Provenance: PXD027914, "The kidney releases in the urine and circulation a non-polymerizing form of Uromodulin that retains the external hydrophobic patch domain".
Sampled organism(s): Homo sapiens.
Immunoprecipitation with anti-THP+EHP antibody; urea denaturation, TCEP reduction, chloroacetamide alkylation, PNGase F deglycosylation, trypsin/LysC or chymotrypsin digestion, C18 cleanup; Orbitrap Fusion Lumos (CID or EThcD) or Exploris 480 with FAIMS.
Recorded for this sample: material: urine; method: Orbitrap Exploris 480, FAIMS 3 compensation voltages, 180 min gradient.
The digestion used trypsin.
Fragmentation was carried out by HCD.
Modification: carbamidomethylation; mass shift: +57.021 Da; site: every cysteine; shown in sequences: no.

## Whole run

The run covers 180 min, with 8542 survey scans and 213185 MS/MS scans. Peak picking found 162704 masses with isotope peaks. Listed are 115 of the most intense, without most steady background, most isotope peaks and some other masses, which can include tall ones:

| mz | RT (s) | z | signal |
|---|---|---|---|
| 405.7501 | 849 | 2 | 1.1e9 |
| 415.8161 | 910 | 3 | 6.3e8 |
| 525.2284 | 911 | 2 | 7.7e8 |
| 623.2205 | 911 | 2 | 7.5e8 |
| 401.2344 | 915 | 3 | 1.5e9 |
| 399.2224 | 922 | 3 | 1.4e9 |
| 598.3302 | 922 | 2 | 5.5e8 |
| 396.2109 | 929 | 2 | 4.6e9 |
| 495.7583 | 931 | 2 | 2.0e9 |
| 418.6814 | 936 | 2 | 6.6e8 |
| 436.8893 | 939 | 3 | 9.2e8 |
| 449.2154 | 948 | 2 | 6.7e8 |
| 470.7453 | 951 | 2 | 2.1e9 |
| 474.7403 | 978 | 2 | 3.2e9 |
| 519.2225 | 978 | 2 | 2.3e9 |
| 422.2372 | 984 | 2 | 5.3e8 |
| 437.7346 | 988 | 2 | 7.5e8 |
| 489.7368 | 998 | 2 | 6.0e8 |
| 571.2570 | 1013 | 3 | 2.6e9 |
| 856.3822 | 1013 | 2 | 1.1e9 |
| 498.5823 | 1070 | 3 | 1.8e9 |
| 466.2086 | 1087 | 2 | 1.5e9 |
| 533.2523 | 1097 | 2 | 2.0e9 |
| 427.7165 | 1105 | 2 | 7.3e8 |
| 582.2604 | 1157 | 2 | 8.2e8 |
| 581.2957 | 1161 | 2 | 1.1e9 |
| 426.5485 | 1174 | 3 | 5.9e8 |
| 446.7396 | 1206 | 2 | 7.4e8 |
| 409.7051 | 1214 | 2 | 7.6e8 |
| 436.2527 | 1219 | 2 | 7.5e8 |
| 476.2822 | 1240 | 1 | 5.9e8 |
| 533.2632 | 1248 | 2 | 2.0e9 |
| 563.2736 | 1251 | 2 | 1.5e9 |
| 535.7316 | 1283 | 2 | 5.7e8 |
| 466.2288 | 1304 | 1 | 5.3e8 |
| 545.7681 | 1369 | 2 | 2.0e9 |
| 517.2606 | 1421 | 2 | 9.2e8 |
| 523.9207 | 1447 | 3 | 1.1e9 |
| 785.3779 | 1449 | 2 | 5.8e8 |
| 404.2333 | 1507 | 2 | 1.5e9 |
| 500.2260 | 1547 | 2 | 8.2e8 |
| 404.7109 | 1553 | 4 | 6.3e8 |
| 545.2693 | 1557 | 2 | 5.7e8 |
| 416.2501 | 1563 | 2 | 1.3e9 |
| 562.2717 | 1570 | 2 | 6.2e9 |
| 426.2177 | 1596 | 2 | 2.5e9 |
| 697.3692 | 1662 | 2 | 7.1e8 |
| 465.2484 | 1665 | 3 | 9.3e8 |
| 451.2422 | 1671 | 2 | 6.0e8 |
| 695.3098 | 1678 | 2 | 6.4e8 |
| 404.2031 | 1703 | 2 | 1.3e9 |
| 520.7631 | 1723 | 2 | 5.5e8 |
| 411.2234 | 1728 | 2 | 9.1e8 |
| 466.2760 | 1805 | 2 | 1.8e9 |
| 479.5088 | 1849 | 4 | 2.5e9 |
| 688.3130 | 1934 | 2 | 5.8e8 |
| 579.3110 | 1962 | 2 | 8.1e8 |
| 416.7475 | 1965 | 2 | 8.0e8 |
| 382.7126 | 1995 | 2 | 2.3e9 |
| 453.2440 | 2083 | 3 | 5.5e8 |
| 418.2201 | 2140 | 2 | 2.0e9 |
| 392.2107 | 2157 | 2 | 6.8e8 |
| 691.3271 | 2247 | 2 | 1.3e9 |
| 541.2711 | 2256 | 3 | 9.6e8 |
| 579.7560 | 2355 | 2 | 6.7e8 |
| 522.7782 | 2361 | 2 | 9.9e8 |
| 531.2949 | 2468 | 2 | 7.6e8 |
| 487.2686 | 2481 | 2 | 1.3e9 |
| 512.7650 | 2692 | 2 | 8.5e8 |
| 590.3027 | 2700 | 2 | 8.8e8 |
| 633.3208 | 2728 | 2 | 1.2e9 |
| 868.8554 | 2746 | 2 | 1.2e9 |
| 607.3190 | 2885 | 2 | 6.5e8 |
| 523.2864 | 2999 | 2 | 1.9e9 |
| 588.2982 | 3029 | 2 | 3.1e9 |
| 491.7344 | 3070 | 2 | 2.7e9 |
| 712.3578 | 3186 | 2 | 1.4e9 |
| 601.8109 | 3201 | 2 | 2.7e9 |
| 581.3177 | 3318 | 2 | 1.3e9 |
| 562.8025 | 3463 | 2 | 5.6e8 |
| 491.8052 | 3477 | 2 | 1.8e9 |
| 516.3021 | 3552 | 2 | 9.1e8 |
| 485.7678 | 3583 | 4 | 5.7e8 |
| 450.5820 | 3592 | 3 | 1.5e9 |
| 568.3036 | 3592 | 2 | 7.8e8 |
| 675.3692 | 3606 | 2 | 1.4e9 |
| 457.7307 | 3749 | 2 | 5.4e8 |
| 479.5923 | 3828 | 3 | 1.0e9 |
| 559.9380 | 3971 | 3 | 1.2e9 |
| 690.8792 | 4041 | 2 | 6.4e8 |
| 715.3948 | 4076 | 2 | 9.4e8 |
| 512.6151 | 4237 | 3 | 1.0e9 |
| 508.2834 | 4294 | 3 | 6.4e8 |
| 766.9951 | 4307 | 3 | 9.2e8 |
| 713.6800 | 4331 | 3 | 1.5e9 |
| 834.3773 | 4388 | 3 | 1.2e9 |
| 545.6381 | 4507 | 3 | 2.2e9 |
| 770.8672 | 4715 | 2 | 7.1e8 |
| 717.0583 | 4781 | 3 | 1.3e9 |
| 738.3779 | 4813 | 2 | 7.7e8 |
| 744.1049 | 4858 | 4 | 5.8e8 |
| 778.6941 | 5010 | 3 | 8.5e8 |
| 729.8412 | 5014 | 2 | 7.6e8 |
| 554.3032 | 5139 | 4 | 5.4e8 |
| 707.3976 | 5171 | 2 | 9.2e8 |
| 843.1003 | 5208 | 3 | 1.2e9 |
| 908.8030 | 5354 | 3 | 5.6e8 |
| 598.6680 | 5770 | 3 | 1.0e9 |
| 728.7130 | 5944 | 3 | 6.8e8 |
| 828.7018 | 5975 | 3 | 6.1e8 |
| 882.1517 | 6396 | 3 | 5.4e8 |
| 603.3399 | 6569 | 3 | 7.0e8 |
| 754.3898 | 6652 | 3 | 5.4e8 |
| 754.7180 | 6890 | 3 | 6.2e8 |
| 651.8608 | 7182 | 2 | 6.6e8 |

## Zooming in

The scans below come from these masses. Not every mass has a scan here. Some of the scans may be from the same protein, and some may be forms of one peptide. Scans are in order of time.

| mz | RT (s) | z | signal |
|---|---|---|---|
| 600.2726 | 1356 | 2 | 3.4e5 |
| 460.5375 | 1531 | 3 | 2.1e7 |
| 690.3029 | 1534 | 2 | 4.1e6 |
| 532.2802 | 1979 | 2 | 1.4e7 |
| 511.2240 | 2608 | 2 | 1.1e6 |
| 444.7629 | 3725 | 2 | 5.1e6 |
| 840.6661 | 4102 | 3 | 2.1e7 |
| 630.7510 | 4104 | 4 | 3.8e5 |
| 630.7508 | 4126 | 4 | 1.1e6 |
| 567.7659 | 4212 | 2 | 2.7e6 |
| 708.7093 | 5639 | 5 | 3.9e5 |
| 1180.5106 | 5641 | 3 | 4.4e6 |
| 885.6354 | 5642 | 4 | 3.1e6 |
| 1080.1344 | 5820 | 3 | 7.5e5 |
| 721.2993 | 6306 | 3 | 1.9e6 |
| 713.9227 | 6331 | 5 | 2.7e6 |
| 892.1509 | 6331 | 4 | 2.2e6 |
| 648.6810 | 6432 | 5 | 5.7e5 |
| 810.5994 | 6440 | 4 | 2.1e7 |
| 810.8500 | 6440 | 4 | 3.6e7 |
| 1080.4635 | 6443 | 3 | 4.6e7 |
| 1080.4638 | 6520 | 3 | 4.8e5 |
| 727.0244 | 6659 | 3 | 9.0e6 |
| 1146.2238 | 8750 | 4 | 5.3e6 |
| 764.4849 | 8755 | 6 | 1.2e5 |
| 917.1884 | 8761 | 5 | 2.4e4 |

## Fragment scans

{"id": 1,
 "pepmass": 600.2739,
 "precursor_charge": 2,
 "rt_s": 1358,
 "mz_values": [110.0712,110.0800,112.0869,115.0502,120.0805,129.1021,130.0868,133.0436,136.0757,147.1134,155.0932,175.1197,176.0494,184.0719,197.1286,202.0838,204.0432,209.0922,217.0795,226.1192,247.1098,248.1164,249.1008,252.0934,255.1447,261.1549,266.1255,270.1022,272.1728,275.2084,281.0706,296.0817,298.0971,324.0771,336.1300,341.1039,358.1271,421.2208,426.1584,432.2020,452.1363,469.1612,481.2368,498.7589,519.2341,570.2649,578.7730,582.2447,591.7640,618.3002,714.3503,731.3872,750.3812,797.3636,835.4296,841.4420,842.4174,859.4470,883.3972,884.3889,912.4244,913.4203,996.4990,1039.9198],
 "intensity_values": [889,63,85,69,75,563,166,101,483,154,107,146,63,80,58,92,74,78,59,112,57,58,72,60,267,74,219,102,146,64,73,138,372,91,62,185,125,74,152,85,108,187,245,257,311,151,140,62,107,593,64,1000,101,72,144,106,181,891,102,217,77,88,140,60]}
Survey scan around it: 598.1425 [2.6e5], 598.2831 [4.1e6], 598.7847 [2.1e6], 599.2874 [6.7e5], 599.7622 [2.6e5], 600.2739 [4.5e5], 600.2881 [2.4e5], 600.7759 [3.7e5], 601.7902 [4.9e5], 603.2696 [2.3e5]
Assigned peaks: {"175.1197": "y1", "272.1728": "y2", "432.2020": "y3", "519.2341": "y4", "618.3002": "y5", "731.3872": "y6", "859.4470": "y7", "996.4990": "y8", "498.7589": "y8(2+)", "204.0432": "b1", "341.1039": "b2", "469.1612": "b3", "582.2447": "b4", "255.1447": "y2-NH3", "714.3503": "y6-NH3", "841.4420": "y7-H2O", "842.4174": "y7-NH3", "421.2208": "y7-H2O(2+)", "452.1363": "b3-NH3", "176.0494": "a1", "591.7640": "prec-NH3(2+)", "266.1255": "int. HQ", "110.0712": "immonium H", "112.0869": "immonium R-NH3", "133.0436": "immonium C(cam)"}
Possible identities: {"[+43.0058]-CHQLVSCPR": "90%"}
Source protein: Pro-epidermal growth factor (EGF, P01133)

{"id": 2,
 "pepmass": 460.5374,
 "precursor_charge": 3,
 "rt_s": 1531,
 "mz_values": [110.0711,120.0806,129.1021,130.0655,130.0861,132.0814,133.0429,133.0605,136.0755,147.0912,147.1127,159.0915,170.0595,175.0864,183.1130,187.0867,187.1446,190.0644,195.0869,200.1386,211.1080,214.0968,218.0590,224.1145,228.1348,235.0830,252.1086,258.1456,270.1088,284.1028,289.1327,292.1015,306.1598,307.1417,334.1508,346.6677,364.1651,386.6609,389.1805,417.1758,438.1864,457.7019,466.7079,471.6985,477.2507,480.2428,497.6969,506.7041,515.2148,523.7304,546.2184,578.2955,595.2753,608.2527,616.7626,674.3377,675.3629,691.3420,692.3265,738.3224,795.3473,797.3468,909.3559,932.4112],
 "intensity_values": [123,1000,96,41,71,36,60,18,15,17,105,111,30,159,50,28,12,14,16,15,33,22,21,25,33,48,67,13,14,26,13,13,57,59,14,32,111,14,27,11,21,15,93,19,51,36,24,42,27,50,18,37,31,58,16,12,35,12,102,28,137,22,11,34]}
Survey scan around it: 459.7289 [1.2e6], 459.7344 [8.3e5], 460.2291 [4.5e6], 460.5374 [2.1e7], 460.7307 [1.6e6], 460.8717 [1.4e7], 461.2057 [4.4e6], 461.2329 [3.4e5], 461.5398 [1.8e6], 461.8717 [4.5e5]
Assigned peaks: {"147.1127": "y1", "307.1417": "y2", "364.1651": "y3", "477.2507": "y4", "578.2955": "y5", "738.3224": "y6", "795.3473": "y7", "932.4112": "y8", "466.7079": "y8(2+)", "523.7304": "y9(2+)", "616.7626": "y10(2+)", "334.1508": "b2", "129.1021": "y1-H2O", "130.0861": "y1-NH3", "289.1327": "y2-H2O", "389.1805": "y7-H2O(2+)", "457.7019": "y8-H2O(2+)", "515.2148": "y9-NH3(2+)", "608.2527": "b10-H2O(2+)", "306.1598": "a2", "190.0644": "int. GC-CO", "195.0869": "int. HG", "218.0590": "int. GC", "224.1145": "int. NH-CO", "252.1086": "int. NH", "438.1864": "int. WNH", "110.0711": "immonium H", "120.0806": "immonium F", "133.0429": "immonium C(cam)", "159.0915": "immonium W"}
Possible identities: {"FWNHGCTLGCK": "99%"}
Source protein: Pro-epidermal growth factor (EGF, P01133)

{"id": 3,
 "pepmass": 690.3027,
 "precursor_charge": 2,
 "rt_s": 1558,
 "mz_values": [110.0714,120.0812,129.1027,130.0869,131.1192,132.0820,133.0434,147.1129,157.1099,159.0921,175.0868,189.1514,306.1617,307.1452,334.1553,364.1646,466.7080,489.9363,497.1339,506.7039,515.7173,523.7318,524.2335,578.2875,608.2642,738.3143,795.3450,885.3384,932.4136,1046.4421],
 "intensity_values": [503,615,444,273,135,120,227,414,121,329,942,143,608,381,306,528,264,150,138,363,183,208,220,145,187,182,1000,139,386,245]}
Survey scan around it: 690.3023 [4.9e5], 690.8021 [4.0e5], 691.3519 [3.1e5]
Same neutral mass as scan 2, in a different charge state and at about the same time. Recurring here: that scan's y2, y3, y5, y6, y7, y8, y8(2+) and y9(2+).
Assigned peaks: {"147.1129": "y1", "307.1452": "y2", "364.1646": "y3", "578.2875": "y5", "738.3143": "y6", "795.3450": "y7", "932.4136": "y8", "466.7080": "y8(2+)", "1046.4421": "y9", "523.7318": "y9(2+)", "334.1553": "b2", "129.1027": "y1-H2O", "130.0869": "y1-NH3", "608.2642": "y10-NH3(2+)", "885.3384": "b7-H2O", "306.1617": "a2", "110.0714": "immonium H", "120.0812": "immonium F", "133.0434": "immonium C(cam)", "159.0921": "immonium W", "524.2335": "y9(2+) iso1"}
Possible identities: {"FWNHGCTLGCK": "99%"}
Source protein: Pro-epidermal growth factor (EGF, P01133)

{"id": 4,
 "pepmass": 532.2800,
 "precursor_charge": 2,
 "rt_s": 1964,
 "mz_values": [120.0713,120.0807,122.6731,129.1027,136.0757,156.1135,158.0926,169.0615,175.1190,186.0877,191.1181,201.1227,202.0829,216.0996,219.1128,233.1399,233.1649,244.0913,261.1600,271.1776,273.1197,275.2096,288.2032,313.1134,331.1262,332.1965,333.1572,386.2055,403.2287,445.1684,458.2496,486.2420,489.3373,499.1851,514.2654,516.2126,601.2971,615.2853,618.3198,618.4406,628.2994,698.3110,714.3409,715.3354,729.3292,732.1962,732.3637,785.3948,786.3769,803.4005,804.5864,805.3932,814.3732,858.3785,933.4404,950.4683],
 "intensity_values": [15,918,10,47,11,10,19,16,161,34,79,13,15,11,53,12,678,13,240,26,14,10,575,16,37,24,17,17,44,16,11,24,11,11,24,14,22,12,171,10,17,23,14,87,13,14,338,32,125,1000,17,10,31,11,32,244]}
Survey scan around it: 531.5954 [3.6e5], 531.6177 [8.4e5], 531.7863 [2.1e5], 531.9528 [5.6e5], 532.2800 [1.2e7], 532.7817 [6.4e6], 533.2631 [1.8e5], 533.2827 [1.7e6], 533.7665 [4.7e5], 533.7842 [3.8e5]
Assigned peaks: {"175.1190": "y1", "288.2032": "y2", "403.2287": "y3", "618.3198": "y5", "732.3637": "y6", "803.4005": "y7", "950.4683": "y8", "261.1600": "b2", "332.1965": "b3", "158.0926": "y1-NH3", "271.1776": "y2-NH3", "386.2055": "y3-NH3", "514.2654": "y4-NH3", "601.2971": "y5-NH3", "715.3354": "y6-NH3", "785.3948": "y7-H2O", "786.3769": "y7-NH3", "933.4404": "y8-NH3", "233.1649": "a2", "186.0877": "int. AN", "191.1181": "int. FA-CO", "202.0829": "int. NS", "216.0996": "int. SQ", "219.1128": "int. FA", "244.0913": "int. QD", "273.1197": "int. ANS", "313.1134": "int. SQD-H2O", "331.1262": "int. SQD", "333.1572": "int. FAN", "445.1684": "int. NSQD", "120.0807": "immonium F"}
Possible identities: {"LFANSQDIR": "99%"}
Source protein: Pro-epidermal growth factor (EGF, P01133)

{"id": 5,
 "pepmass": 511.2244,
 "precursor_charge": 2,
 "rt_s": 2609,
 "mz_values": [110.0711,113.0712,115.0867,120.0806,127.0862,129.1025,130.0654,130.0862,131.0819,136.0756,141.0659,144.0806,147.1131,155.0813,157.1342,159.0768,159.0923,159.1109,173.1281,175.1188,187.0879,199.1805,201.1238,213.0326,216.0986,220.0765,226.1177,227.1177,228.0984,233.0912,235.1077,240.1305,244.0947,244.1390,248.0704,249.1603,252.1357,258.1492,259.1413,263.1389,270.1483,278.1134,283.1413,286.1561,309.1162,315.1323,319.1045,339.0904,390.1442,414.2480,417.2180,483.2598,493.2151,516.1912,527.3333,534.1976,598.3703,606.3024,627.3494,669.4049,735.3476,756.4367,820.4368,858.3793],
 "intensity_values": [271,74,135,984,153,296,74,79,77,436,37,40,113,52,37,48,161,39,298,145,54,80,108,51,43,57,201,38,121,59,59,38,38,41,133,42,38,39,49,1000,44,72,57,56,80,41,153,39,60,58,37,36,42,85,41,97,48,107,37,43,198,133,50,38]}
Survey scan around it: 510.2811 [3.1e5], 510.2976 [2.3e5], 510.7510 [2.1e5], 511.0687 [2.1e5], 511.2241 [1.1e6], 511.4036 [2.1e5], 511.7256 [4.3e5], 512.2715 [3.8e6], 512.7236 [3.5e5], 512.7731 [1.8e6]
Assigned peaks: {"263.1389": "y2", "248.0704": "b2", "319.1045": "b3", "390.1442": "b4", "534.1976": "b6", "516.1912": "b6-H2O", "220.0765": "a2", "216.0986": "int. ASG", "283.1413": "int. GPQ", "120.0806": "immonium F"}
Possible identities: {"SCAASGPQPF": "98%"}
Source protein: Pro-epidermal growth factor (EGF, P01133)

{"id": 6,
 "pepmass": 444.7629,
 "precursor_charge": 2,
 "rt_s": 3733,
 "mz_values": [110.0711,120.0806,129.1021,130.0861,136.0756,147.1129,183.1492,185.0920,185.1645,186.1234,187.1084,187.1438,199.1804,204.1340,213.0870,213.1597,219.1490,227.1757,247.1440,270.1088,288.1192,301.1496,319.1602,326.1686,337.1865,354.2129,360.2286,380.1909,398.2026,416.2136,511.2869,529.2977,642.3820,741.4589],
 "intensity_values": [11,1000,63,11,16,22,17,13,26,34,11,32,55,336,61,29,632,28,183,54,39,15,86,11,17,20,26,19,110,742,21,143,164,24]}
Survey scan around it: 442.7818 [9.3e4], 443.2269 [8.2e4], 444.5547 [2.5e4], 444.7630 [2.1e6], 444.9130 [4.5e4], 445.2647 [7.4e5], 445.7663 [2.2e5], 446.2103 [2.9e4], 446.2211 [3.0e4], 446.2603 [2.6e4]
Assigned peaks: {"147.1129": "y1", "204.1340": "y2", "319.1602": "y3", "416.2136": "y4", "529.2977": "y5", "642.3820": "y6", "247.1440": "b2", "360.2286": "b3", "129.1021": "y1-H2O", "130.0861": "y1-NH3", "186.1234": "y2-H2O", "187.1084": "y2-NH3", "301.1496": "y3-H2O", "398.2026": "y4-H2O", "511.2869": "y5-H2O", "219.1490": "a2", "185.0920": "int. PD-CO", "185.1645": "int. VL-CO", "199.1804": "int. LL-CO", "213.0870": "int. PD", "213.1597": "int. VL", "227.1757": "int. LL", "270.1088": "int. PDG", "326.1686": "int. LPD", "120.0806": "immonium F"}
Possible identities: {"FVLLPDGK": "99%"}
Source protein: Pro-epidermal growth factor (EGF, P01133)

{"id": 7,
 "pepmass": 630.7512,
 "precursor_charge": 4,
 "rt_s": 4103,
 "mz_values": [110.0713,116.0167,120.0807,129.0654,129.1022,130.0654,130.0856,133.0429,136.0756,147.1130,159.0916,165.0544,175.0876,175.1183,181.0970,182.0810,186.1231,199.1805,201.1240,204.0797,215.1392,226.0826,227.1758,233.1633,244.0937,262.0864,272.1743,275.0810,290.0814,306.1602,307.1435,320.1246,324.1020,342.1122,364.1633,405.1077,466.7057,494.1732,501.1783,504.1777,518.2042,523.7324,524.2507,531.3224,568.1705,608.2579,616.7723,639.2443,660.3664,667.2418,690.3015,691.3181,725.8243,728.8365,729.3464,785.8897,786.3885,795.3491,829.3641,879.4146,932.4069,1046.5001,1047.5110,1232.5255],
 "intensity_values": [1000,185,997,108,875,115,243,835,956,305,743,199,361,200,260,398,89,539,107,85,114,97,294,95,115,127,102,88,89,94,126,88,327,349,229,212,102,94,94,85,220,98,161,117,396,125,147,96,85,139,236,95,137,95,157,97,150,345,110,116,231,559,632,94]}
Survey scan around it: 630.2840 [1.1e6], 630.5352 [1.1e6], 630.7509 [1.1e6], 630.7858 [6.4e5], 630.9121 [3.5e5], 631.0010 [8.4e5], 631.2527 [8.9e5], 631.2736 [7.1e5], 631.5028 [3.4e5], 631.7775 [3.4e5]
Compared with scan 3, this peptide measures about 1140.38 Da heavier. The peaks in common include scan 3's y1, y2, y3, y7, y8, y8(2+) and y9(2+).
Assigned peaks: {"147.1130": "y1", "307.1435": "y2", "364.1633": "y3", "795.3491": "y7", "932.4069": "y8", "466.7057": "y8(2+)", "523.7324": "y9(2+)", "1232.5255": "y10", "616.7723": "y10(2+)", "690.3015": "y11(2+)", "725.8243": "y12(2+)", "324.1020": "b2", "568.1705": "b4", "667.2418": "b5", "129.1022": "y1-H2O", "130.0856": "y1-NH3", "608.2579": "y10-NH3(2+)", "639.2443": "a5", "215.1392": "int. TL", "226.0826": "int. NE-H2O", "244.0937": "int. NE", "262.0864": "int. CT", "290.0814": "int. CE", "405.1077": "int. CED", "504.1777": "int. CEDV", "110.0713": "immonium H", "120.0807": "immonium F", "133.0429": "immonium C(cam)", "136.0756": "immonium Y", "159.0916": "immonium W"}
Possible identities: {"YCEDVNECAFWNHGCTLGCK": "99%"}
Source protein: Pro-epidermal growth factor (EGF, P01133)

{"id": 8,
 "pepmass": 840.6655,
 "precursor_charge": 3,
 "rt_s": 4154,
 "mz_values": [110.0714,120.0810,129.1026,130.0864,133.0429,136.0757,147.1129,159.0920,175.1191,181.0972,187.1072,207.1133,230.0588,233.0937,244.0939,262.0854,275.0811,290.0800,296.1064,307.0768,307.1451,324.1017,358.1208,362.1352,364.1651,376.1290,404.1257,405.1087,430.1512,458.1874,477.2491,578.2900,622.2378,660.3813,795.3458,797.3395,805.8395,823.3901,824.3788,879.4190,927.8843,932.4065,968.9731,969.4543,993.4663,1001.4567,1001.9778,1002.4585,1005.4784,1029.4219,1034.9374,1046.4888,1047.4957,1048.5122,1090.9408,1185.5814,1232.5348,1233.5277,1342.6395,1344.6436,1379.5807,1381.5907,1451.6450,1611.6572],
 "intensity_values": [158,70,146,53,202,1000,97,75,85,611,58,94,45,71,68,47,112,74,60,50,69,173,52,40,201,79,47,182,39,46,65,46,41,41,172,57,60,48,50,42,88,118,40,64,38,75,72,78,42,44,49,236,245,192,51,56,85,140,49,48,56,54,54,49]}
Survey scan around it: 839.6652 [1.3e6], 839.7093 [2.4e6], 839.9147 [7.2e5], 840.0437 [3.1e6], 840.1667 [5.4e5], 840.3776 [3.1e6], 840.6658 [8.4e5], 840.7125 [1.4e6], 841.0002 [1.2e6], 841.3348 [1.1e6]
The same neutral mass as scan 7, in a different charge state. Recurring here: that scan's b2, y1, y2, y3, y7, y8 and y10.
Assigned peaks: {"147.1129": "y1", "307.1451": "y2", "364.1651": "y3", "477.2491": "y4", "578.2900": "y5", "795.3458": "y7", "932.4065": "y8", "1232.5348": "y10", "1379.5807": "y11", "805.8395": "y13(2+)", "324.1017": "b2", "129.1026": "y1-H2O", "130.0864": "y1-NH3", "458.1874": "y8-NH3(2+)", "1029.4219": "y9-NH3", "296.1064": "a2", "404.1257": "int. NEC", "405.1087": "int. CED", "110.0714": "immonium H", "120.0810": "immonium F", "133.0429": "immonium C(cam)", "136.0757": "immonium Y", "159.0920": "immonium W"}
Possible identities: {"YCEDVNECAFWNHGCTLGCK": "99%"}
Source protein: Pro-epidermal growth factor (EGF, P01133)

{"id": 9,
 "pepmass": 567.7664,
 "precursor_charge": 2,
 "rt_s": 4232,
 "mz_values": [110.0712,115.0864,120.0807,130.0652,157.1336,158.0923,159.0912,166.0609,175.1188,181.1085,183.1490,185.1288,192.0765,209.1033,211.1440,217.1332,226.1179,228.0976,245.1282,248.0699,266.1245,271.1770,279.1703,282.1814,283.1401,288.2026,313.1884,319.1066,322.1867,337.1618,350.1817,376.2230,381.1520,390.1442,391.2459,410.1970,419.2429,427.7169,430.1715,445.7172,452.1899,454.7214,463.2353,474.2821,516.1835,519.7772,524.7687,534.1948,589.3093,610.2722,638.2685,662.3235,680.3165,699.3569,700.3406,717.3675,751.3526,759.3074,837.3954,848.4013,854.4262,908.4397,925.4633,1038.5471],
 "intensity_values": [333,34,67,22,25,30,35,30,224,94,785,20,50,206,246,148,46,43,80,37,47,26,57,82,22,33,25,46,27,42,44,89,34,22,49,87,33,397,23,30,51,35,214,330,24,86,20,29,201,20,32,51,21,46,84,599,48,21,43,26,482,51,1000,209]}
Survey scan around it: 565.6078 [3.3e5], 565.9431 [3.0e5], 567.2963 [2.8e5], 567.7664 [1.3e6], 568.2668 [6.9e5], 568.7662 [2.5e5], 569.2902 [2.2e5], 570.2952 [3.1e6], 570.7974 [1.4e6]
Against scan 5, the neutral mass is about 113.08 Da heavier. Recurring here: that scan's b2, b3, b4 and b6. Shifted by that mass: scan 5's y2 to 376.2230 (y3 here).
Assigned peaks: {"279.1703": "y2", "376.2230": "y3", "248.0699": "b2", "319.1066": "b3", "390.1442": "b4", "534.1948": "b6", "759.3074": "b8", "516.1835": "b6-H2O", "120.0807": "immonium F"}
Possible identities: {"SCAASGPQPFL": "80%", "anything else": "20%"}
Source protein: Pro-epidermal growth factor (EGF, P01133), if the peptide is right

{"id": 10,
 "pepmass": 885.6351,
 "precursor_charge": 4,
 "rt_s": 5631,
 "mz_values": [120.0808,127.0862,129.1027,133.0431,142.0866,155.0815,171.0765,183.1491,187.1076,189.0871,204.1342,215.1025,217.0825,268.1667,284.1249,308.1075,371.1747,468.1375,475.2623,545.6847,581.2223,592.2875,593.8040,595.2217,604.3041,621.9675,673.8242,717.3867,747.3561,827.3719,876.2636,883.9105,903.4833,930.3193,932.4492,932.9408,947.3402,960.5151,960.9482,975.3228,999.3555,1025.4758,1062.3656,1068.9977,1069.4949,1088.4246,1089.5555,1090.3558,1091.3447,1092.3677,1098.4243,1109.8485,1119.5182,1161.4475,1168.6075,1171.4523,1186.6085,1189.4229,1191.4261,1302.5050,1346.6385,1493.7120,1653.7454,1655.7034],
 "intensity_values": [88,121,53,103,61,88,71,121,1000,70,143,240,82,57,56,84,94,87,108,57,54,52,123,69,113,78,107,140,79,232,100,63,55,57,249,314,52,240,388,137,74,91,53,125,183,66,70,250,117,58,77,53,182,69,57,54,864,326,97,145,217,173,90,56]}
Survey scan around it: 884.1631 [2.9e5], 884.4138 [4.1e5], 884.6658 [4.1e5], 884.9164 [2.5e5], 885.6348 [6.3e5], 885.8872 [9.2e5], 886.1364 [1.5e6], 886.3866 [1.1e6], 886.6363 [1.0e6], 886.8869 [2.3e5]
Assigned peaks: {"204.1342": "y2", "475.2623": "y4", "604.3041": "y5", "717.3867": "y6", "903.4833": "y8", "960.5151": "y9", "1089.5555": "y10", "1186.6085": "y11", "593.8040": "y11(2+)", "1346.6385": "y12", "673.8242": "y12(2+)", "1493.7120": "y13", "747.3561": "y13(2+)", "1653.7454": "y14", "827.3719": "y14(2+)", "883.9105": "y15(2+)", "932.4492": "y16(2+)", "621.9675": "y16(3+)", "960.9482": "y17(2+)", "1025.4758": "y18(2+)", "1068.9977": "y19(2+)", "1119.5182": "y20(2+)", "215.1025": "b2", "930.3193": "b8", "1090.3558": "b9", "545.6847": "b9(2+)", "1189.4229": "b10", "595.2217": "b10(2+)", "1302.5050": "b11", "129.1027": "y1-H2O", "1168.6075": "y11-H2O", "284.1249": "b3-H2O", "1088.4246": "b19-H2O(2+)", "187.1076": "a2", "1062.3656": "a9", "127.0862": "int. GP-CO", "155.0815": "int. GP", "171.0765": "int. TS-H2O", "189.0871": "int. TS", "217.0825": "int. SE", "268.1667": "int. GPL", "308.1075": "int. CF", "371.1747": "int. PLC", "468.1375": "int. CFC", "581.2223": "int. LCFC", "120.0808": "immonium F", "133.0431": "immonium C(cam)", "1069.4949": "y19(2+) iso1"}
Possible identities: {"N[+0.9840]VSECSHDCVLTSEGPLCFCPEGSVLERDGK": "98%"}
Source protein: Pro-epidermal growth factor (EGF, P01133)

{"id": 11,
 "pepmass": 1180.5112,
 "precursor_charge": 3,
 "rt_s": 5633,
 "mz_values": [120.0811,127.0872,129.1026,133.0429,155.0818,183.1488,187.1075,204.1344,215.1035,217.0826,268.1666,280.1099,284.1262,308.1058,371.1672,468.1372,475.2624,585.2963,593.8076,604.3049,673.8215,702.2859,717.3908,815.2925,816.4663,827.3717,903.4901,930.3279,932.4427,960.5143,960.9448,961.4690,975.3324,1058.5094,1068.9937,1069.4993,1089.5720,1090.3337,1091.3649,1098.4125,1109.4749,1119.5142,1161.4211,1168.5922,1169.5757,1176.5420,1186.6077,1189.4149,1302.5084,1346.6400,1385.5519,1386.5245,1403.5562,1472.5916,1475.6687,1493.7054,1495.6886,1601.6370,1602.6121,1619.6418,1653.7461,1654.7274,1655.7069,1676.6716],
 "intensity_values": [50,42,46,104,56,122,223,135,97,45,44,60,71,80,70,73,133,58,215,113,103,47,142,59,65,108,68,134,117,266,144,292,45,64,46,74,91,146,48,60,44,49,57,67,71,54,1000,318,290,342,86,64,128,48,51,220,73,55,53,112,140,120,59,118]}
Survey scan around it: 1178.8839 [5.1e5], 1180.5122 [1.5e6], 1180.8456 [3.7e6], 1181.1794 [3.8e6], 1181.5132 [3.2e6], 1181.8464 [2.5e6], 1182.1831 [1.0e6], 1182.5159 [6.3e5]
The same neutral mass as scan 10, in a different charge state and at about the same time. Recurring here: that scan's y12(2+), y13, y14, y14(2+), y16(2+), y17(2+), y19(2+) and y20(2+).
Assigned peaks: {"204.1344": "y2", "475.2624": "y4", "604.3049": "y5", "717.3908": "y6", "816.4663": "y7", "903.4901": "y8", "960.5143": "y9", "1186.6077": "y11", "593.8076": "y11(2+)", "1346.6400": "y12", "673.8215": "y12(2+)", "1493.7054": "y13", "1653.7461": "y14", "827.3717": "y14(2+)", "932.4427": "y16(2+)", "960.9448": "y17(2+)", "1068.9937": "y19(2+)", "1119.5142": "y20(2+)", "215.1035": "b2", "815.2925": "b7", "930.3279": "b8", "1189.4149": "b10", "1302.5084": "b11", "1403.5562": "b12", "702.2859": "b12(2+)", "1619.6418": "b14", "1676.6716": "b15", "129.1026": "y1-H2O", "1168.5922": "y11-H2O", "1169.5757": "y11-NH3", "585.2963": "y11-NH3(2+)", "284.1262": "b3-H2O", "1385.5519": "b12-H2O", "1386.5245": "b12-NH3", "1472.5916": "b13-H2O", "1601.6370": "b14-H2O", "1602.6121": "b14-NH3", "187.1075": "a2", "127.0872": "int. GP-CO", "155.0818": "int. GP", "217.0826": "int. SE", "268.1666": "int. GPL", "280.1099": "int. CF-CO", "308.1058": "int. CF", "468.1372": "int. CFC", "120.0811": "immonium F", "133.0429": "immonium C(cam)", "1069.4993": "y19(2+) iso1"}
Possible identities: {"N[+0.9840]VSECSHDCVLTSEGPLCFCPEGSVLERDGK": "98%"}
Source protein: Pro-epidermal growth factor (EGF, P01133)

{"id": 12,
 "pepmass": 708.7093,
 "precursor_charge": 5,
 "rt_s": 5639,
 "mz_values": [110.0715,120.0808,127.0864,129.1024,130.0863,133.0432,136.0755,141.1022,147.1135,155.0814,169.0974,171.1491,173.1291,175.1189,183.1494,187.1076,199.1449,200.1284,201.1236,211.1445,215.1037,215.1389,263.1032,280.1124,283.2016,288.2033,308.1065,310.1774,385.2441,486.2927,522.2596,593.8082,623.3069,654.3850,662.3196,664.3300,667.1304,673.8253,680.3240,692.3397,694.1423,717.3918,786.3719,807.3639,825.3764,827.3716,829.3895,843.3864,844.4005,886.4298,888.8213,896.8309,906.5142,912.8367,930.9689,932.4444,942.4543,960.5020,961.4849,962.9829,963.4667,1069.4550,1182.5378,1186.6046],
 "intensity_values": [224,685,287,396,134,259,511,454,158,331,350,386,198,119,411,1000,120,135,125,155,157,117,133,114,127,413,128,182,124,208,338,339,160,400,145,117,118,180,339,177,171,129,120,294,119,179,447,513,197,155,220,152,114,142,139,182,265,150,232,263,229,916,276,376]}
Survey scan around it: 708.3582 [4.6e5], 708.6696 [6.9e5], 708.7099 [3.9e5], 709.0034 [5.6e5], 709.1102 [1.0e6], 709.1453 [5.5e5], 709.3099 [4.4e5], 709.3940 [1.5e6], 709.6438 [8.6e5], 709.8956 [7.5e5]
The same neutral mass as scan 10, at another charge and at about the same time. Recurring here: scan 10's b2, y6, y11, y11(2+), y12(2+), y14(2+) and y16(2+).
Assigned peaks: {"147.1135": "y1", "717.3918": "y6", "1186.6046": "y11", "593.8082": "y11(2+)", "673.8253": "y12(2+)", "827.3716": "y14(2+)", "932.4444": "y16(2+)", "215.1037": "b2", "129.1024": "y1-H2O", "130.0863": "y1-NH3", "187.1076": "a2", "110.0715": "immonium H", "120.0808": "immonium F", "133.0432": "immonium C(cam)"}
Possible identities: {"N[+0.9840]VSECSHDCVLTSEGPLCFCPEGSVLERDGK": "90%"}
Source protein: Pro-epidermal growth factor (EGF, P01133)

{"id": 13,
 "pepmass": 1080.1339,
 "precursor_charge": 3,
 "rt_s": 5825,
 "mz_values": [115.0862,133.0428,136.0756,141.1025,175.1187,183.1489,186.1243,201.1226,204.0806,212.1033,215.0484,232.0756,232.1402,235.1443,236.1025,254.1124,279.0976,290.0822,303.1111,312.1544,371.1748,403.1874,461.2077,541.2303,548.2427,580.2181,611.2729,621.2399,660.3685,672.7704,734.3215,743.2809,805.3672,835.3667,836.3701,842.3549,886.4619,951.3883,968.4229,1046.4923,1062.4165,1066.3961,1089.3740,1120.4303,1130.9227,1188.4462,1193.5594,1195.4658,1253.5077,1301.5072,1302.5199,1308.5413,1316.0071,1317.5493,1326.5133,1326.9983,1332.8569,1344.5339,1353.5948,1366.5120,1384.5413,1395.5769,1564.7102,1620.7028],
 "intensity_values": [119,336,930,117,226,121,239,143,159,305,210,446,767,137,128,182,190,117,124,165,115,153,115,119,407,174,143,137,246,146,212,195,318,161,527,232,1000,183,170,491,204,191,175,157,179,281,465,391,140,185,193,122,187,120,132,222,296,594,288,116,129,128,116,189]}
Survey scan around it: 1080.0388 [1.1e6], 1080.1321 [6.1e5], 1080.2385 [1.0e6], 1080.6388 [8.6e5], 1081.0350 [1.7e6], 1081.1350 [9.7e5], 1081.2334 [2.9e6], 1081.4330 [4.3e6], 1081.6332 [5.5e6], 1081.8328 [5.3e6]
Assigned peaks: {"175.1187": "y1", "660.3685": "y6", "886.4619": "y8", "1046.4923": "y9", "1193.5594": "y10", "1353.5948": "y11", "1089.3740": "b9", "1188.4462": "b10", "1301.5072": "b11", "1384.5413": "b12-H2O", "186.1243": "a2", "371.1748": "int. PLC", "133.0428": "immonium C(cam)", "1302.5199": "b11 iso1"}
Possible identities: {"NVSECSHDCVLTSEGPLCFCPEGSVLER": "90%"}
Source protein: Pro-epidermal growth factor (EGF, P01133)

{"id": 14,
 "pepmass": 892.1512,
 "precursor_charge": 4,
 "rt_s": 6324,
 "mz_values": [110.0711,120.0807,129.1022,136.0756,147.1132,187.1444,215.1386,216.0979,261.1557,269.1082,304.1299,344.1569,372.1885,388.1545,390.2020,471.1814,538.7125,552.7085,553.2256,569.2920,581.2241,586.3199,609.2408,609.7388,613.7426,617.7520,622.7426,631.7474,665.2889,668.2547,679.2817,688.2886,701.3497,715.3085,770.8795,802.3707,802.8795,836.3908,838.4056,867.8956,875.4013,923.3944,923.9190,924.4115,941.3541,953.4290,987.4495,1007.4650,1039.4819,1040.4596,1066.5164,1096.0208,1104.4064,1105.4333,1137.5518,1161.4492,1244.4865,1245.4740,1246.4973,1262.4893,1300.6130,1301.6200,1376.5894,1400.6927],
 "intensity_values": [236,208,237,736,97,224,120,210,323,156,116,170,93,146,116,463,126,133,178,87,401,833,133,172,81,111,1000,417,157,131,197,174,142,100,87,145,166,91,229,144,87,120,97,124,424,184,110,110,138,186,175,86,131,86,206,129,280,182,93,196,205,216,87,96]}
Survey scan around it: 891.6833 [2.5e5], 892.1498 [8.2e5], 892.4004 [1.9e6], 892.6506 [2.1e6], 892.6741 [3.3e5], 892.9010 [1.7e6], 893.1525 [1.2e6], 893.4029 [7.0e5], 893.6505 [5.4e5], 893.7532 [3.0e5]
Assigned peaks: {"147.1132": "y1", "261.1557": "y2", "390.2020": "y3", "586.3199": "y5", "701.3497": "y6", "838.4056": "y7", "953.4290": "y8", "1066.5164": "y9", "1137.5518": "y10", "1300.6130": "y11", "802.3707": "y14(2+)", "867.8956": "y15(2+)", "1039.4819": "y18(2+)", "1096.0208": "y19(2+)", "269.1082": "b2", "553.2256": "b4", "668.2547": "b5", "941.3541": "b8", "471.1814": "b8(2+)", "1104.4064": "b9", "552.7085": "b9(2+)", "1161.4492": "b10", "581.2241": "b10(2+)", "1262.4893": "b11", "631.7474": "b11(2+)", "688.2886": "b12(2+)", "129.1022": "y1-H2O", "372.1885": "y3-H2O", "569.2920": "y5-NH3", "923.3944": "y16-NH3(2+)", "987.4495": "y17-NH3(2+)", "1007.4650": "y18-CH4SO(2+)", "388.1545": "b3-H2O", "1244.4865": "b11-H2O", "622.7426": "b11-H2O(2+)", "679.2817": "b12-H2O(2+)", "187.1444": "int. TL-CO", "215.1386": "int. TL", "216.0979": "int. SQ", "304.1299": "int. GM[+15.9949]V", "344.1569": "int. SQQ", "110.0711": "immonium H", "120.0807": "immonium F", "136.0756": "immonium Y", "802.8795": "y14(2+) iso1", "1301.6200": "y11 iso1"}
Possible identities: {"HMHFDGTDYGTLLSQQMGM[+15.9949]VYALDHDPVENK": "90%", "HMHFDGTDYGTLLSQQM[+15.9949]GMVYALDHDPVENK": "10%"}
Too few site-determining ions to place the modification firmly.
Source protein: Pro-epidermal growth factor (EGF, P01133)

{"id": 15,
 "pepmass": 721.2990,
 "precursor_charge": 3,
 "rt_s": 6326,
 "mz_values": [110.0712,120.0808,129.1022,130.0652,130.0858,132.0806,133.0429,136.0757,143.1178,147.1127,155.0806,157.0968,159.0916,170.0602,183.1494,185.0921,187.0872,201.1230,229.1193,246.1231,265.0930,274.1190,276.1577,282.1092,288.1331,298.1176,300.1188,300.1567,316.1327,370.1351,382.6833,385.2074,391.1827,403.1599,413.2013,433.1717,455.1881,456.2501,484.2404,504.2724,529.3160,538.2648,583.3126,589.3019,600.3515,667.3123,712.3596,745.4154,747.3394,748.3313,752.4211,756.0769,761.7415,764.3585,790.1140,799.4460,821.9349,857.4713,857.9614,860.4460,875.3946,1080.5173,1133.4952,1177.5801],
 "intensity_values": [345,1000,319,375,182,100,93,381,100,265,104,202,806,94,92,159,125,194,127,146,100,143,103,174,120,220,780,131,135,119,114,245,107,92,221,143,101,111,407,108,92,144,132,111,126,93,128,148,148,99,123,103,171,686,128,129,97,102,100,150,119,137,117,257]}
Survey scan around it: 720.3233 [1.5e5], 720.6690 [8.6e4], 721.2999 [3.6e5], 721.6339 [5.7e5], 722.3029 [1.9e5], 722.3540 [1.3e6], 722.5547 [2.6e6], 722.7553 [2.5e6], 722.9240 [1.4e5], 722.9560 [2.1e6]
Assigned peaks: {"147.1127": "y1", "276.1577": "y2", "391.1827": "y3", "504.2724": "y4", "745.4154": "y6", "860.4460": "y7", "1080.5173": "y9", "1177.5801": "y10", "589.3019": "y10(2+)", "274.1190": "b2", "403.1599": "b3", "129.1022": "y1-H2O", "130.0858": "y1-NH3", "187.0872": "y3-H2O(2+)", "246.1231": "a2", "433.1717": "int. PGYD", "120.0808": "immonium F", "133.0429": "immonium C(cam)", "136.0757": "immonium Y", "159.0916": "immonium W"}
Possible identities: {"SWECDCFPGYDLQLDEK": "99%"}
Source protein: Pro-epidermal growth factor (EGF, P01133)

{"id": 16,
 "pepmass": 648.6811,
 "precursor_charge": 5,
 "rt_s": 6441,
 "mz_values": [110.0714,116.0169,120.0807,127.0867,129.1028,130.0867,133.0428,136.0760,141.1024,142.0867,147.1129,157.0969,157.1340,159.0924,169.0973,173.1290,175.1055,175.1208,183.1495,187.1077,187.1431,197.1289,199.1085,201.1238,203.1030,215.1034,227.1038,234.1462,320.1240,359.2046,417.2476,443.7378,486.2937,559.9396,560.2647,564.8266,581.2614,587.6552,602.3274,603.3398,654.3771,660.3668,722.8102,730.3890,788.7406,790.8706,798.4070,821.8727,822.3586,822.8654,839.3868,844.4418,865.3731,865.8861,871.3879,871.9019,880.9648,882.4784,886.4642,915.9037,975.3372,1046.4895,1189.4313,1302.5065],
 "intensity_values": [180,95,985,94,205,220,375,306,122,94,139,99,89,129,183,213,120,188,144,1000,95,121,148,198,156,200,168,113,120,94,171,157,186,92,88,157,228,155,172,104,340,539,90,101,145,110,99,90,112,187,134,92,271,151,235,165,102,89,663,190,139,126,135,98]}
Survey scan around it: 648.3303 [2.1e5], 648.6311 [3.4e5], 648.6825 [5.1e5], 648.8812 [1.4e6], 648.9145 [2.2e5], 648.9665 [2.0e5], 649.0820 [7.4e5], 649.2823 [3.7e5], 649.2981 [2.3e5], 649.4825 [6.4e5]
Against scan 13, this peptide measures about 0.99 Da heavier. Shared peaks include scan 13's y1, y6, y8 and y9. Shifted by that mass: that scan's b10 to 1189.4313, b11 to 1302.5065.
Assigned peaks: {"175.1208": "y1", "417.2476": "y3", "603.3398": "y5", "660.3668": "y6", "886.4642": "y8", "443.7378": "y8(2+)", "1046.4895": "y9", "215.1034": "b2", "1189.4313": "b10", "1302.5065": "b11", "187.1077": "a2", "110.0714": "immonium H", "120.0807": "immonium F", "133.0428": "immonium C(cam)"}
Possible identities: {"N[+0.9840]VSECSHDCVLTSEGPLCFCPEGSVLER": "90%"}
Source protein: Pro-epidermal growth factor (EGF, P01133)

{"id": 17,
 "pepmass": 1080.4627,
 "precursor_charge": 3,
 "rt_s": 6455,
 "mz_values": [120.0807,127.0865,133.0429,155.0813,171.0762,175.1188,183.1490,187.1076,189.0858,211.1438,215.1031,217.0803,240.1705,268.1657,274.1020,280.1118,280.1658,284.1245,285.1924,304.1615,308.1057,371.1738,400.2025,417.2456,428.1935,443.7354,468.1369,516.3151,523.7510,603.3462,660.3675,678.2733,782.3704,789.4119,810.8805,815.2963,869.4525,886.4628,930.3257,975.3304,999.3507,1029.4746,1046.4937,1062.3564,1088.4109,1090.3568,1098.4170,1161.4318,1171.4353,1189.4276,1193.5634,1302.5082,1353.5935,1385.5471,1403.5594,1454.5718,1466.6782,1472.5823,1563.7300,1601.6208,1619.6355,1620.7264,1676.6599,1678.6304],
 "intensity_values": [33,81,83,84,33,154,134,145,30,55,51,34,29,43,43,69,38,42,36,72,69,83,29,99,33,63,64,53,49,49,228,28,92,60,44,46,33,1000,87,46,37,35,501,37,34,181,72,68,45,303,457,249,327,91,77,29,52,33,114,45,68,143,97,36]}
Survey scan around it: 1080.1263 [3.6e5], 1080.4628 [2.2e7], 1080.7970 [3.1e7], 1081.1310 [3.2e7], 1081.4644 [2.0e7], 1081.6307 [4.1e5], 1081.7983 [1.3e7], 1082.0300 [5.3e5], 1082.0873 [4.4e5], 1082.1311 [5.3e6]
The same neutral mass as scan 16, in a different charge state and at about the same time. Shared peaks include that scan's b11, y1, y3, y5, y6, y8, y8(2+) and y9.
Assigned peaks: {"175.1188": "y1", "304.1615": "y2", "417.2456": "y3", "516.3151": "y4", "603.3462": "y5", "660.3675": "y6", "789.4119": "y7", "886.4628": "y8", "443.7354": "y8(2+)", "1046.4937": "y9", "523.7510": "y9(2+)", "1193.5634": "y10", "1353.5935": "y11", "1466.6782": "y12", "1563.7300": "y13", "782.3704": "y13(2+)", "810.8805": "y14(2+)", "215.1031": "b2", "815.2963": "b7", "930.3257": "b8", "1090.3568": "b9", "1189.4276": "b10", "1302.5082": "b11", "1403.5594": "b12", "1619.6355": "b14", "1676.6599": "b15", "1029.4746": "y9-NH3", "284.1245": "b3-H2O", "1385.5471": "b12-H2O", "1472.5823": "b13-H2O", "1601.6208": "b14-H2O", "187.1076": "a2", "1062.3564": "a9", "1161.4318": "a10", "127.0865": "int. GP-CO", "155.0813": "int. GP", "171.0762": "int. TS-H2O", "183.1490": "int. PL-CO", "189.0858": "int. TS", "211.1438": "int. PL", "217.0803": "int. SE", "268.1657": "int. GPL", "274.1020": "int. SEG", "280.1118": "int. CF-CO", "308.1057": "int. CF", "371.1738": "int. PLC", "428.1935": "int. GPLC", "468.1369": "int. CFC", "678.2733": "int. PLCFC", "120.0807": "immonium F", "133.0429": "immonium C(cam)"}
Possible identities: {"N[+0.9840]VSECSHDCVLTSEGPLCFCPEGSVLER": "99%"}
Source protein: Pro-epidermal growth factor (EGF, P01133)

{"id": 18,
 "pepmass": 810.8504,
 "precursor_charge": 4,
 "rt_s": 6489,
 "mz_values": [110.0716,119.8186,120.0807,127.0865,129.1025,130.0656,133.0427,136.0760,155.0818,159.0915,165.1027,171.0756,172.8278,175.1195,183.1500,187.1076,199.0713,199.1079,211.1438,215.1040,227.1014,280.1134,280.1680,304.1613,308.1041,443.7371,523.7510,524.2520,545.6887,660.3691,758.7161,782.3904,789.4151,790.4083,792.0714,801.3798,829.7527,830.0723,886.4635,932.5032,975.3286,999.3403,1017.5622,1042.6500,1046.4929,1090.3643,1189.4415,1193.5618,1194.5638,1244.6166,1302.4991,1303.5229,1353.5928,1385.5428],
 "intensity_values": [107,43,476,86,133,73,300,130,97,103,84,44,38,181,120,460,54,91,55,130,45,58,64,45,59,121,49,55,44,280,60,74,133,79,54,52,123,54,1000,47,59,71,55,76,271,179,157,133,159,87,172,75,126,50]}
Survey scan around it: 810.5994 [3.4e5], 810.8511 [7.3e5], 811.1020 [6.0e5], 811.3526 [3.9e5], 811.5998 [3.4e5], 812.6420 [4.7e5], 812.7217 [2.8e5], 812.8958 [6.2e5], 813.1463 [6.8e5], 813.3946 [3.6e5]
Assigned peaks: {"175.1195": "y1", "304.1613": "y2", "660.3691": "y6", "789.4151": "y7", "886.4635": "y8", "443.7371": "y8(2+)", "1046.4929": "y9", "523.7510": "y9(2+)", "1193.5618": "y10", "1353.5928": "y11", "215.1040": "b2", "1090.3643": "b9", "545.6887": "b9(2+)", "1189.4415": "b10", "1302.4991": "b11", "1385.5428": "b12-H2O", "187.1076": "a2", "127.0865": "int. GP-CO", "155.0818": "int. GP", "183.1500": "int. PL-CO", "199.1079": "int. PE-CO", "211.1438": "int. PL", "227.1014": "int. PE", "110.0716": "immonium H", "120.0807": "immonium F", "133.0427": "immonium C(cam)", "524.2520": "y9(2+) iso1", "1194.5638": "y10 iso1"}
Possible identities: {"N[+0.9840]VSECSHDCVLTSEGPLCFCPEGSVLER as its M+1 isotope": "90%"}
Source protein: Pro-epidermal growth factor (EGF, P01133)

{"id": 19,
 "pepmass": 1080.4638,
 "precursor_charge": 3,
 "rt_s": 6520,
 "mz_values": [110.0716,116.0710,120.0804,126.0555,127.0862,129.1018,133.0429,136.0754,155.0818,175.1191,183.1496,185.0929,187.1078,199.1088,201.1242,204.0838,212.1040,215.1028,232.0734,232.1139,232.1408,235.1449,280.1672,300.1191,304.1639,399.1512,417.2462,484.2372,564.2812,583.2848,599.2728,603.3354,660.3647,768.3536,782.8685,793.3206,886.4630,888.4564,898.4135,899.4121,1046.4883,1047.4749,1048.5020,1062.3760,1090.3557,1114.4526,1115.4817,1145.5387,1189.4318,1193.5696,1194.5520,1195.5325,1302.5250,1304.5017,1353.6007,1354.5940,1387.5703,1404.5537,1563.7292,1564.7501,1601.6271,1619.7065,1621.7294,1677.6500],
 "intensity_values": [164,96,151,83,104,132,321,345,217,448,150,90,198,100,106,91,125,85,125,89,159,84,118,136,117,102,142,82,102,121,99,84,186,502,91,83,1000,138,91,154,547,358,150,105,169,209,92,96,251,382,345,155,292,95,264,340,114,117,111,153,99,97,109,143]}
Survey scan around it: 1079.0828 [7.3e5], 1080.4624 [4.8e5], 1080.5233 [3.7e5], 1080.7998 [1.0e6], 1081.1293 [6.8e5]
Same neutral mass as scan 16, in a different charge state. The peaks in common include scan 16's b10, b11, y1, y3, y5, y6, y8 and y9.
Assigned peaks: {"175.1191": "y1", "304.1639": "y2", "417.2462": "y3", "603.3354": "y5", "660.3647": "y6", "886.4630": "y8", "1046.4883": "y9", "1193.5696": "y10", "1353.6007": "y11", "1563.7292": "y13", "215.1028": "b2", "1090.3557": "b9", "1189.4318": "b10", "1302.5250": "b11", "399.1512": "b7-H2O(2+)", "1601.6271": "b14-H2O", "187.1078": "a2", "127.0862": "int. GP-CO", "155.0818": "int. GP", "110.0716": "immonium H", "120.0804": "immonium F", "133.0429": "immonium C(cam)", "1354.5940": "y11 iso1"}
Possible identities: {"N[+0.9840]VSECSHDCVLTSEGPLCFCPEGSVLER": "95%"}
Source protein: Pro-epidermal growth factor (EGF, P01133)

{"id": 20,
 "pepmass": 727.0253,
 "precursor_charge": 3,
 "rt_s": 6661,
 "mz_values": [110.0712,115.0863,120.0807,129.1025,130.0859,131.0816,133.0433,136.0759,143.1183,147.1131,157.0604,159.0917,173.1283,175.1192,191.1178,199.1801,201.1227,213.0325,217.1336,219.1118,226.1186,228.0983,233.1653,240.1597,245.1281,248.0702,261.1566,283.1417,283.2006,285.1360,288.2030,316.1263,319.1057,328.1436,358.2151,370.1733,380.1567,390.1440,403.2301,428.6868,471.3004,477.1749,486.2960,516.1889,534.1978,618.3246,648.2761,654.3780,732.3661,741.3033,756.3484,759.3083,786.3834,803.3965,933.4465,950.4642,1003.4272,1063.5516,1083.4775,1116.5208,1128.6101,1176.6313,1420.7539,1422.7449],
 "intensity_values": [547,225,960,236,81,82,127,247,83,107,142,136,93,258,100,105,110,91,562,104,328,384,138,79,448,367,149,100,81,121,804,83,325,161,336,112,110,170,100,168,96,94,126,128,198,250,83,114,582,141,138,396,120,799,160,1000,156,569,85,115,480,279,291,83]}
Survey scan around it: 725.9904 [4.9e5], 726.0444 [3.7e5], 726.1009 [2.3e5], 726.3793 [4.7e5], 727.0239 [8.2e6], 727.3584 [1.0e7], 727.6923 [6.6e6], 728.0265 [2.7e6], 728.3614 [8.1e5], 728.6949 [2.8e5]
Relative to scan 4, this peptide measures about 1115.51 Da heavier. Recurring here: scan 4's y1, y2, y3, y5, y6, y7 and y8.
Assigned peaks: {"175.1192": "y1", "288.2030": "y2", "403.2301": "y3", "618.3246": "y5", "732.3661": "y6", "803.3965": "y7", "950.4642": "y8", "1063.5516": "y9", "1176.6313": "y10", "1420.7539": "y12", "248.0702": "b2", "319.1057": "b3", "390.1440": "b4", "477.1749": "b5", "534.1978": "b6", "759.3083": "b8", "1003.4272": "b10", "1116.5208": "b11", "786.3834": "y7-NH3", "933.4465": "y8-NH3", "516.1889": "b6-H2O", "741.3033": "b8-H2O", "191.1178": "int. FA-CO", "217.1336": "int. PF-CO", "219.1118": "int. FA", "226.1186": "int. PQ", "245.1281": "int. PF", "283.1417": "int. GPQ", "358.2151": "int. PFL", "370.1733": "int. SGPQ", "120.0807": "immonium F", "133.0433": "immonium C(cam)"}
Possible identities: {"SCAASGPQPFLLFANSQDIR": "99%"}
Source protein: Pro-epidermal growth factor (EGF, P01133)

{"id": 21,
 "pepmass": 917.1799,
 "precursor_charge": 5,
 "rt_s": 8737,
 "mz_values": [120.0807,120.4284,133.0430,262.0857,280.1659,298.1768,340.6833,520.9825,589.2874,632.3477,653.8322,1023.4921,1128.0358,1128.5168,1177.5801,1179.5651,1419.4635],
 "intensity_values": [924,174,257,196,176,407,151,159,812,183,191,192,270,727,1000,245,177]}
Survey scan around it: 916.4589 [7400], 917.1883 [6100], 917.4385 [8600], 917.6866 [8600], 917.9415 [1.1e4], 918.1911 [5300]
Assigned peaks: {"1023.4921": "y8", "1177.5801": "y10", "589.2874": "y10(2+)", "262.0857": "b2", "653.8322": "y11-H2O(2+)", "280.1659": "int. PLS-H2O", "298.1768": "int. PLS", "120.0807": "immonium F", "133.0430": "immonium C(cam)"}
Possible identities: {"TCSGCSSPDNGGCSQLCVPLSPVSWECDCFPGYDLQLDEK": "60%", "anything else": "40%"}
Source protein: Pro-epidermal growth factor (EGF, P01133), if the peptide is right

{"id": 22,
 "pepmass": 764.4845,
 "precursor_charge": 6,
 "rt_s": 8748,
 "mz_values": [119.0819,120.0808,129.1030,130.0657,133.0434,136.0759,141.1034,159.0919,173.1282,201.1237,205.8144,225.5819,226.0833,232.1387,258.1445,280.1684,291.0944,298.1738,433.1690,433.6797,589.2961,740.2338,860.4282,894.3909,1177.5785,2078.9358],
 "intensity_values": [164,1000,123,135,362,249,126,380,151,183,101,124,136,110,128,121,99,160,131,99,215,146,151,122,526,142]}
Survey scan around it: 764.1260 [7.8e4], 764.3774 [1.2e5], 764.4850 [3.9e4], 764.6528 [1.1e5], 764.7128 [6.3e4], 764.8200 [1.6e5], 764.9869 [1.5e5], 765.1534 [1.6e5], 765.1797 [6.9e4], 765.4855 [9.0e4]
Relative to scan 15, the neutral mass is about 2419.99 Da heavier. Recurring here: that scan's y7, y10 and y10(2+).
Assigned peaks: {"860.4282": "y7", "1177.5785": "y10", "589.2961": "y10(2+)", "740.2338": "b7", "129.1030": "y1-H2O", "258.1445": "y2-H2O", "130.0657": "y2-NH3(2+)", "173.1282": "int. LS-CO", "201.1237": "int. LS", "298.1738": "int. PLS", "433.1690": "int. PGYD", "120.0808": "immonium F", "133.0434": "immonium C(cam)", "136.0759": "immonium Y", "159.0919": "immonium W"}
Possible identities: {"TCSGCSSPDNGGCSQLCVPLSPVSWECDCFPGYDLQLDEK": "60%", "anything else": "40%"}
Source protein: Pro-epidermal growth factor (EGF, P01133), if the peptide is right

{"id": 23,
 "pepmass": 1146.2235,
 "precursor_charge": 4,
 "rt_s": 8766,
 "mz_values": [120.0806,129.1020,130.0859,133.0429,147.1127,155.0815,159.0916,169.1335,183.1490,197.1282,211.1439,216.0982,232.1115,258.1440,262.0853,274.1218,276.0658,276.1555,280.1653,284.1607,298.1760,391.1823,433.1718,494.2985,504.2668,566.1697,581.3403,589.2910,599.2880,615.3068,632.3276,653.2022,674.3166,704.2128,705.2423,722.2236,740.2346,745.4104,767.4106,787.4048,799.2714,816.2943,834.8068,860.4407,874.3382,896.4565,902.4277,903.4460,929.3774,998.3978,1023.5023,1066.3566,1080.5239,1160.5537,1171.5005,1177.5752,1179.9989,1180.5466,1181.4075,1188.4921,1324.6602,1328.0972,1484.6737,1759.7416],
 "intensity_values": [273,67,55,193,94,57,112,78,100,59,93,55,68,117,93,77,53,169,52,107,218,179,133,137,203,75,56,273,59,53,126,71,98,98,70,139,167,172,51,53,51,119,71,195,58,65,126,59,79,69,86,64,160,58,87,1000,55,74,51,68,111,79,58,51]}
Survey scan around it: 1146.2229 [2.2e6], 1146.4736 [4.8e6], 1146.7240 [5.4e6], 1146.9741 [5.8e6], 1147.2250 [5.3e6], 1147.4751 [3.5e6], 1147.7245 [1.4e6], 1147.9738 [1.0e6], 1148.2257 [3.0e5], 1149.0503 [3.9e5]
Relative to scan 15, the neutral mass is about 2419.99 Da heavier. The peaks in common include scan 15's y2, y3, y4, y6, y7, y9, y10 and y10(2+).
Assigned peaks: {"147.1127": "y1", "276.1555": "y2", "391.1823": "y3", "504.2668": "y4", "632.3276": "y5", "745.4104": "y6", "860.4407": "y7", "1023.5023": "y8", "1080.5239": "y9", "1177.5752": "y10", "589.2910": "y10(2+)", "1484.6737": "y12", "1759.7416": "y14", "1328.0972": "y22(2+)", "262.0853": "b2", "566.1697": "b5", "653.2022": "b6", "740.2346": "b7", "1066.3566": "b10", "129.1020": "y1-H2O", "130.0859": "y1-NH3", "258.1440": "y2-H2O", "1160.5537": "y10-NH3", "722.2236": "b7-H2O", "155.0815": "int. PG", "169.1335": "int. VP-CO", "183.1490": "int. PL-CO", "197.1282": "int. VP", "211.1439": "int. PL", "216.0982": "int. SQ", "274.1218": "int. LC", "276.0658": "int. CD", "280.1653": "int. PLS-H2O", "284.1607": "int. SPV", "298.1760": "int. PLS", "433.1718": "int. PGYD", "494.2985": "int. PLSPV", "674.3166": "int. PGYDLQ", "120.0806": "immonium F", "133.0429": "immonium C(cam)", "159.0916": "immonium W"}
Possible identities: {"TCSGCSSPDNGGCSQLCVPLSPVSWECDCFPGYDLQLDEK": "90%"}
Source protein: Pro-epidermal growth factor (EGF, P01133)

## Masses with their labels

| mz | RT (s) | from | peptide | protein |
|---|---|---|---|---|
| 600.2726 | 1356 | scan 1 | [+43.0058]-CHQLVSCPR | EGF |
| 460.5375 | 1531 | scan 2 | FWNHGCTLGCK | EGF |
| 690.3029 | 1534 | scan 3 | FWNHGCTLGCK | EGF |
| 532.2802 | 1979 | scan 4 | LFANSQDIR | EGF |
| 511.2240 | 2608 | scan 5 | SCAASGPQPF | EGF |
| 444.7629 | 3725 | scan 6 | FVLLPDGK | EGF |
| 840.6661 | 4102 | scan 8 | YCEDVNECAFWNHGCTLGCK | EGF |
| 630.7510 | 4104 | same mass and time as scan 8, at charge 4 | YCEDVNECAFWNHGCTLGCK | EGF |
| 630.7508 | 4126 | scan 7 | YCEDVNECAFWNHGCTLGCK | EGF |
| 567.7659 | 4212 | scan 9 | SCAASGPQPFL (uncertain) | EGF, if the peptide is right |
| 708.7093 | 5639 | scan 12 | N[+0.9840]VSECSHDCVLTSEGPLCFCPEGSVLERDGK | EGF |
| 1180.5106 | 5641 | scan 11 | N[+0.9840]VSECSHDCVLTSEGPLCFCPEGSVLERDGK | EGF |
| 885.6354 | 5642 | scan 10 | N[+0.9840]VSECSHDCVLTSEGPLCFCPEGSVLERDGK | EGF |
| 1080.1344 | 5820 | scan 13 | NVSECSHDCVLTSEGPLCFCPEGSVLER | EGF |
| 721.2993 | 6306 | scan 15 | SWECDCFPGYDLQLDEK | EGF |
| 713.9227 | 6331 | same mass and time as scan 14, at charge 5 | HMHFDGTDYGTLLSQQMGM[+15.9949]VYALDHDPVENK (site uncertain) | EGF |
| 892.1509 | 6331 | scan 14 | HMHFDGTDYGTLLSQQMGM[+15.9949]VYALDHDPVENK (site uncertain) | EGF |
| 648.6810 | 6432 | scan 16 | N[+0.9840]VSECSHDCVLTSEGPLCFCPEGSVLER | EGF |
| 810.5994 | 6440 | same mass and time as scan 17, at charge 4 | N[+0.9840]VSECSHDCVLTSEGPLCFCPEGSVLER | EGF |
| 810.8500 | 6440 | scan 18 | N[+0.9840]VSECSHDCVLTSEGPLCFCPEGSVLER as its M+1 isotope | EGF |
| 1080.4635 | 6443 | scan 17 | N[+0.9840]VSECSHDCVLTSEGPLCFCPEGSVLER | EGF |
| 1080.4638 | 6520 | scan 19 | N[+0.9840]VSECSHDCVLTSEGPLCFCPEGSVLER | EGF |
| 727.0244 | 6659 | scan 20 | SCAASGPQPFLLFANSQDIR | EGF |
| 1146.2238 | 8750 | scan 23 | TCSGCSSPDNGGCSQLCVPLSPVSWECDCFPGYDLQLDEK | EGF |
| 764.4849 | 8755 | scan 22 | TCSGCSSPDNGGCSQLCVPLSPVSWECDCFPGYDLQLDEK (uncertain) | EGF, if the peptide is right |
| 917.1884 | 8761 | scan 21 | TCSGCSSPDNGGCSQLCVPLSPVSWECDCFPGYDLQLDEK (uncertain) | EGF, if the peptide is right |

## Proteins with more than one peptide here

- Scans 1, 2, 3, 4, 5, 6, 7, 8, 10, 11, 12, 13, 14, 15, 16, 17, 18, 19, 20 and 23: 12 peptides of Pro-epidermal growth factor (EGF, P01133). These scans cover residues 353-372, 386-393 and 395-525 of its 1207 residues. Scans 9, 21 and 22 may belong here too.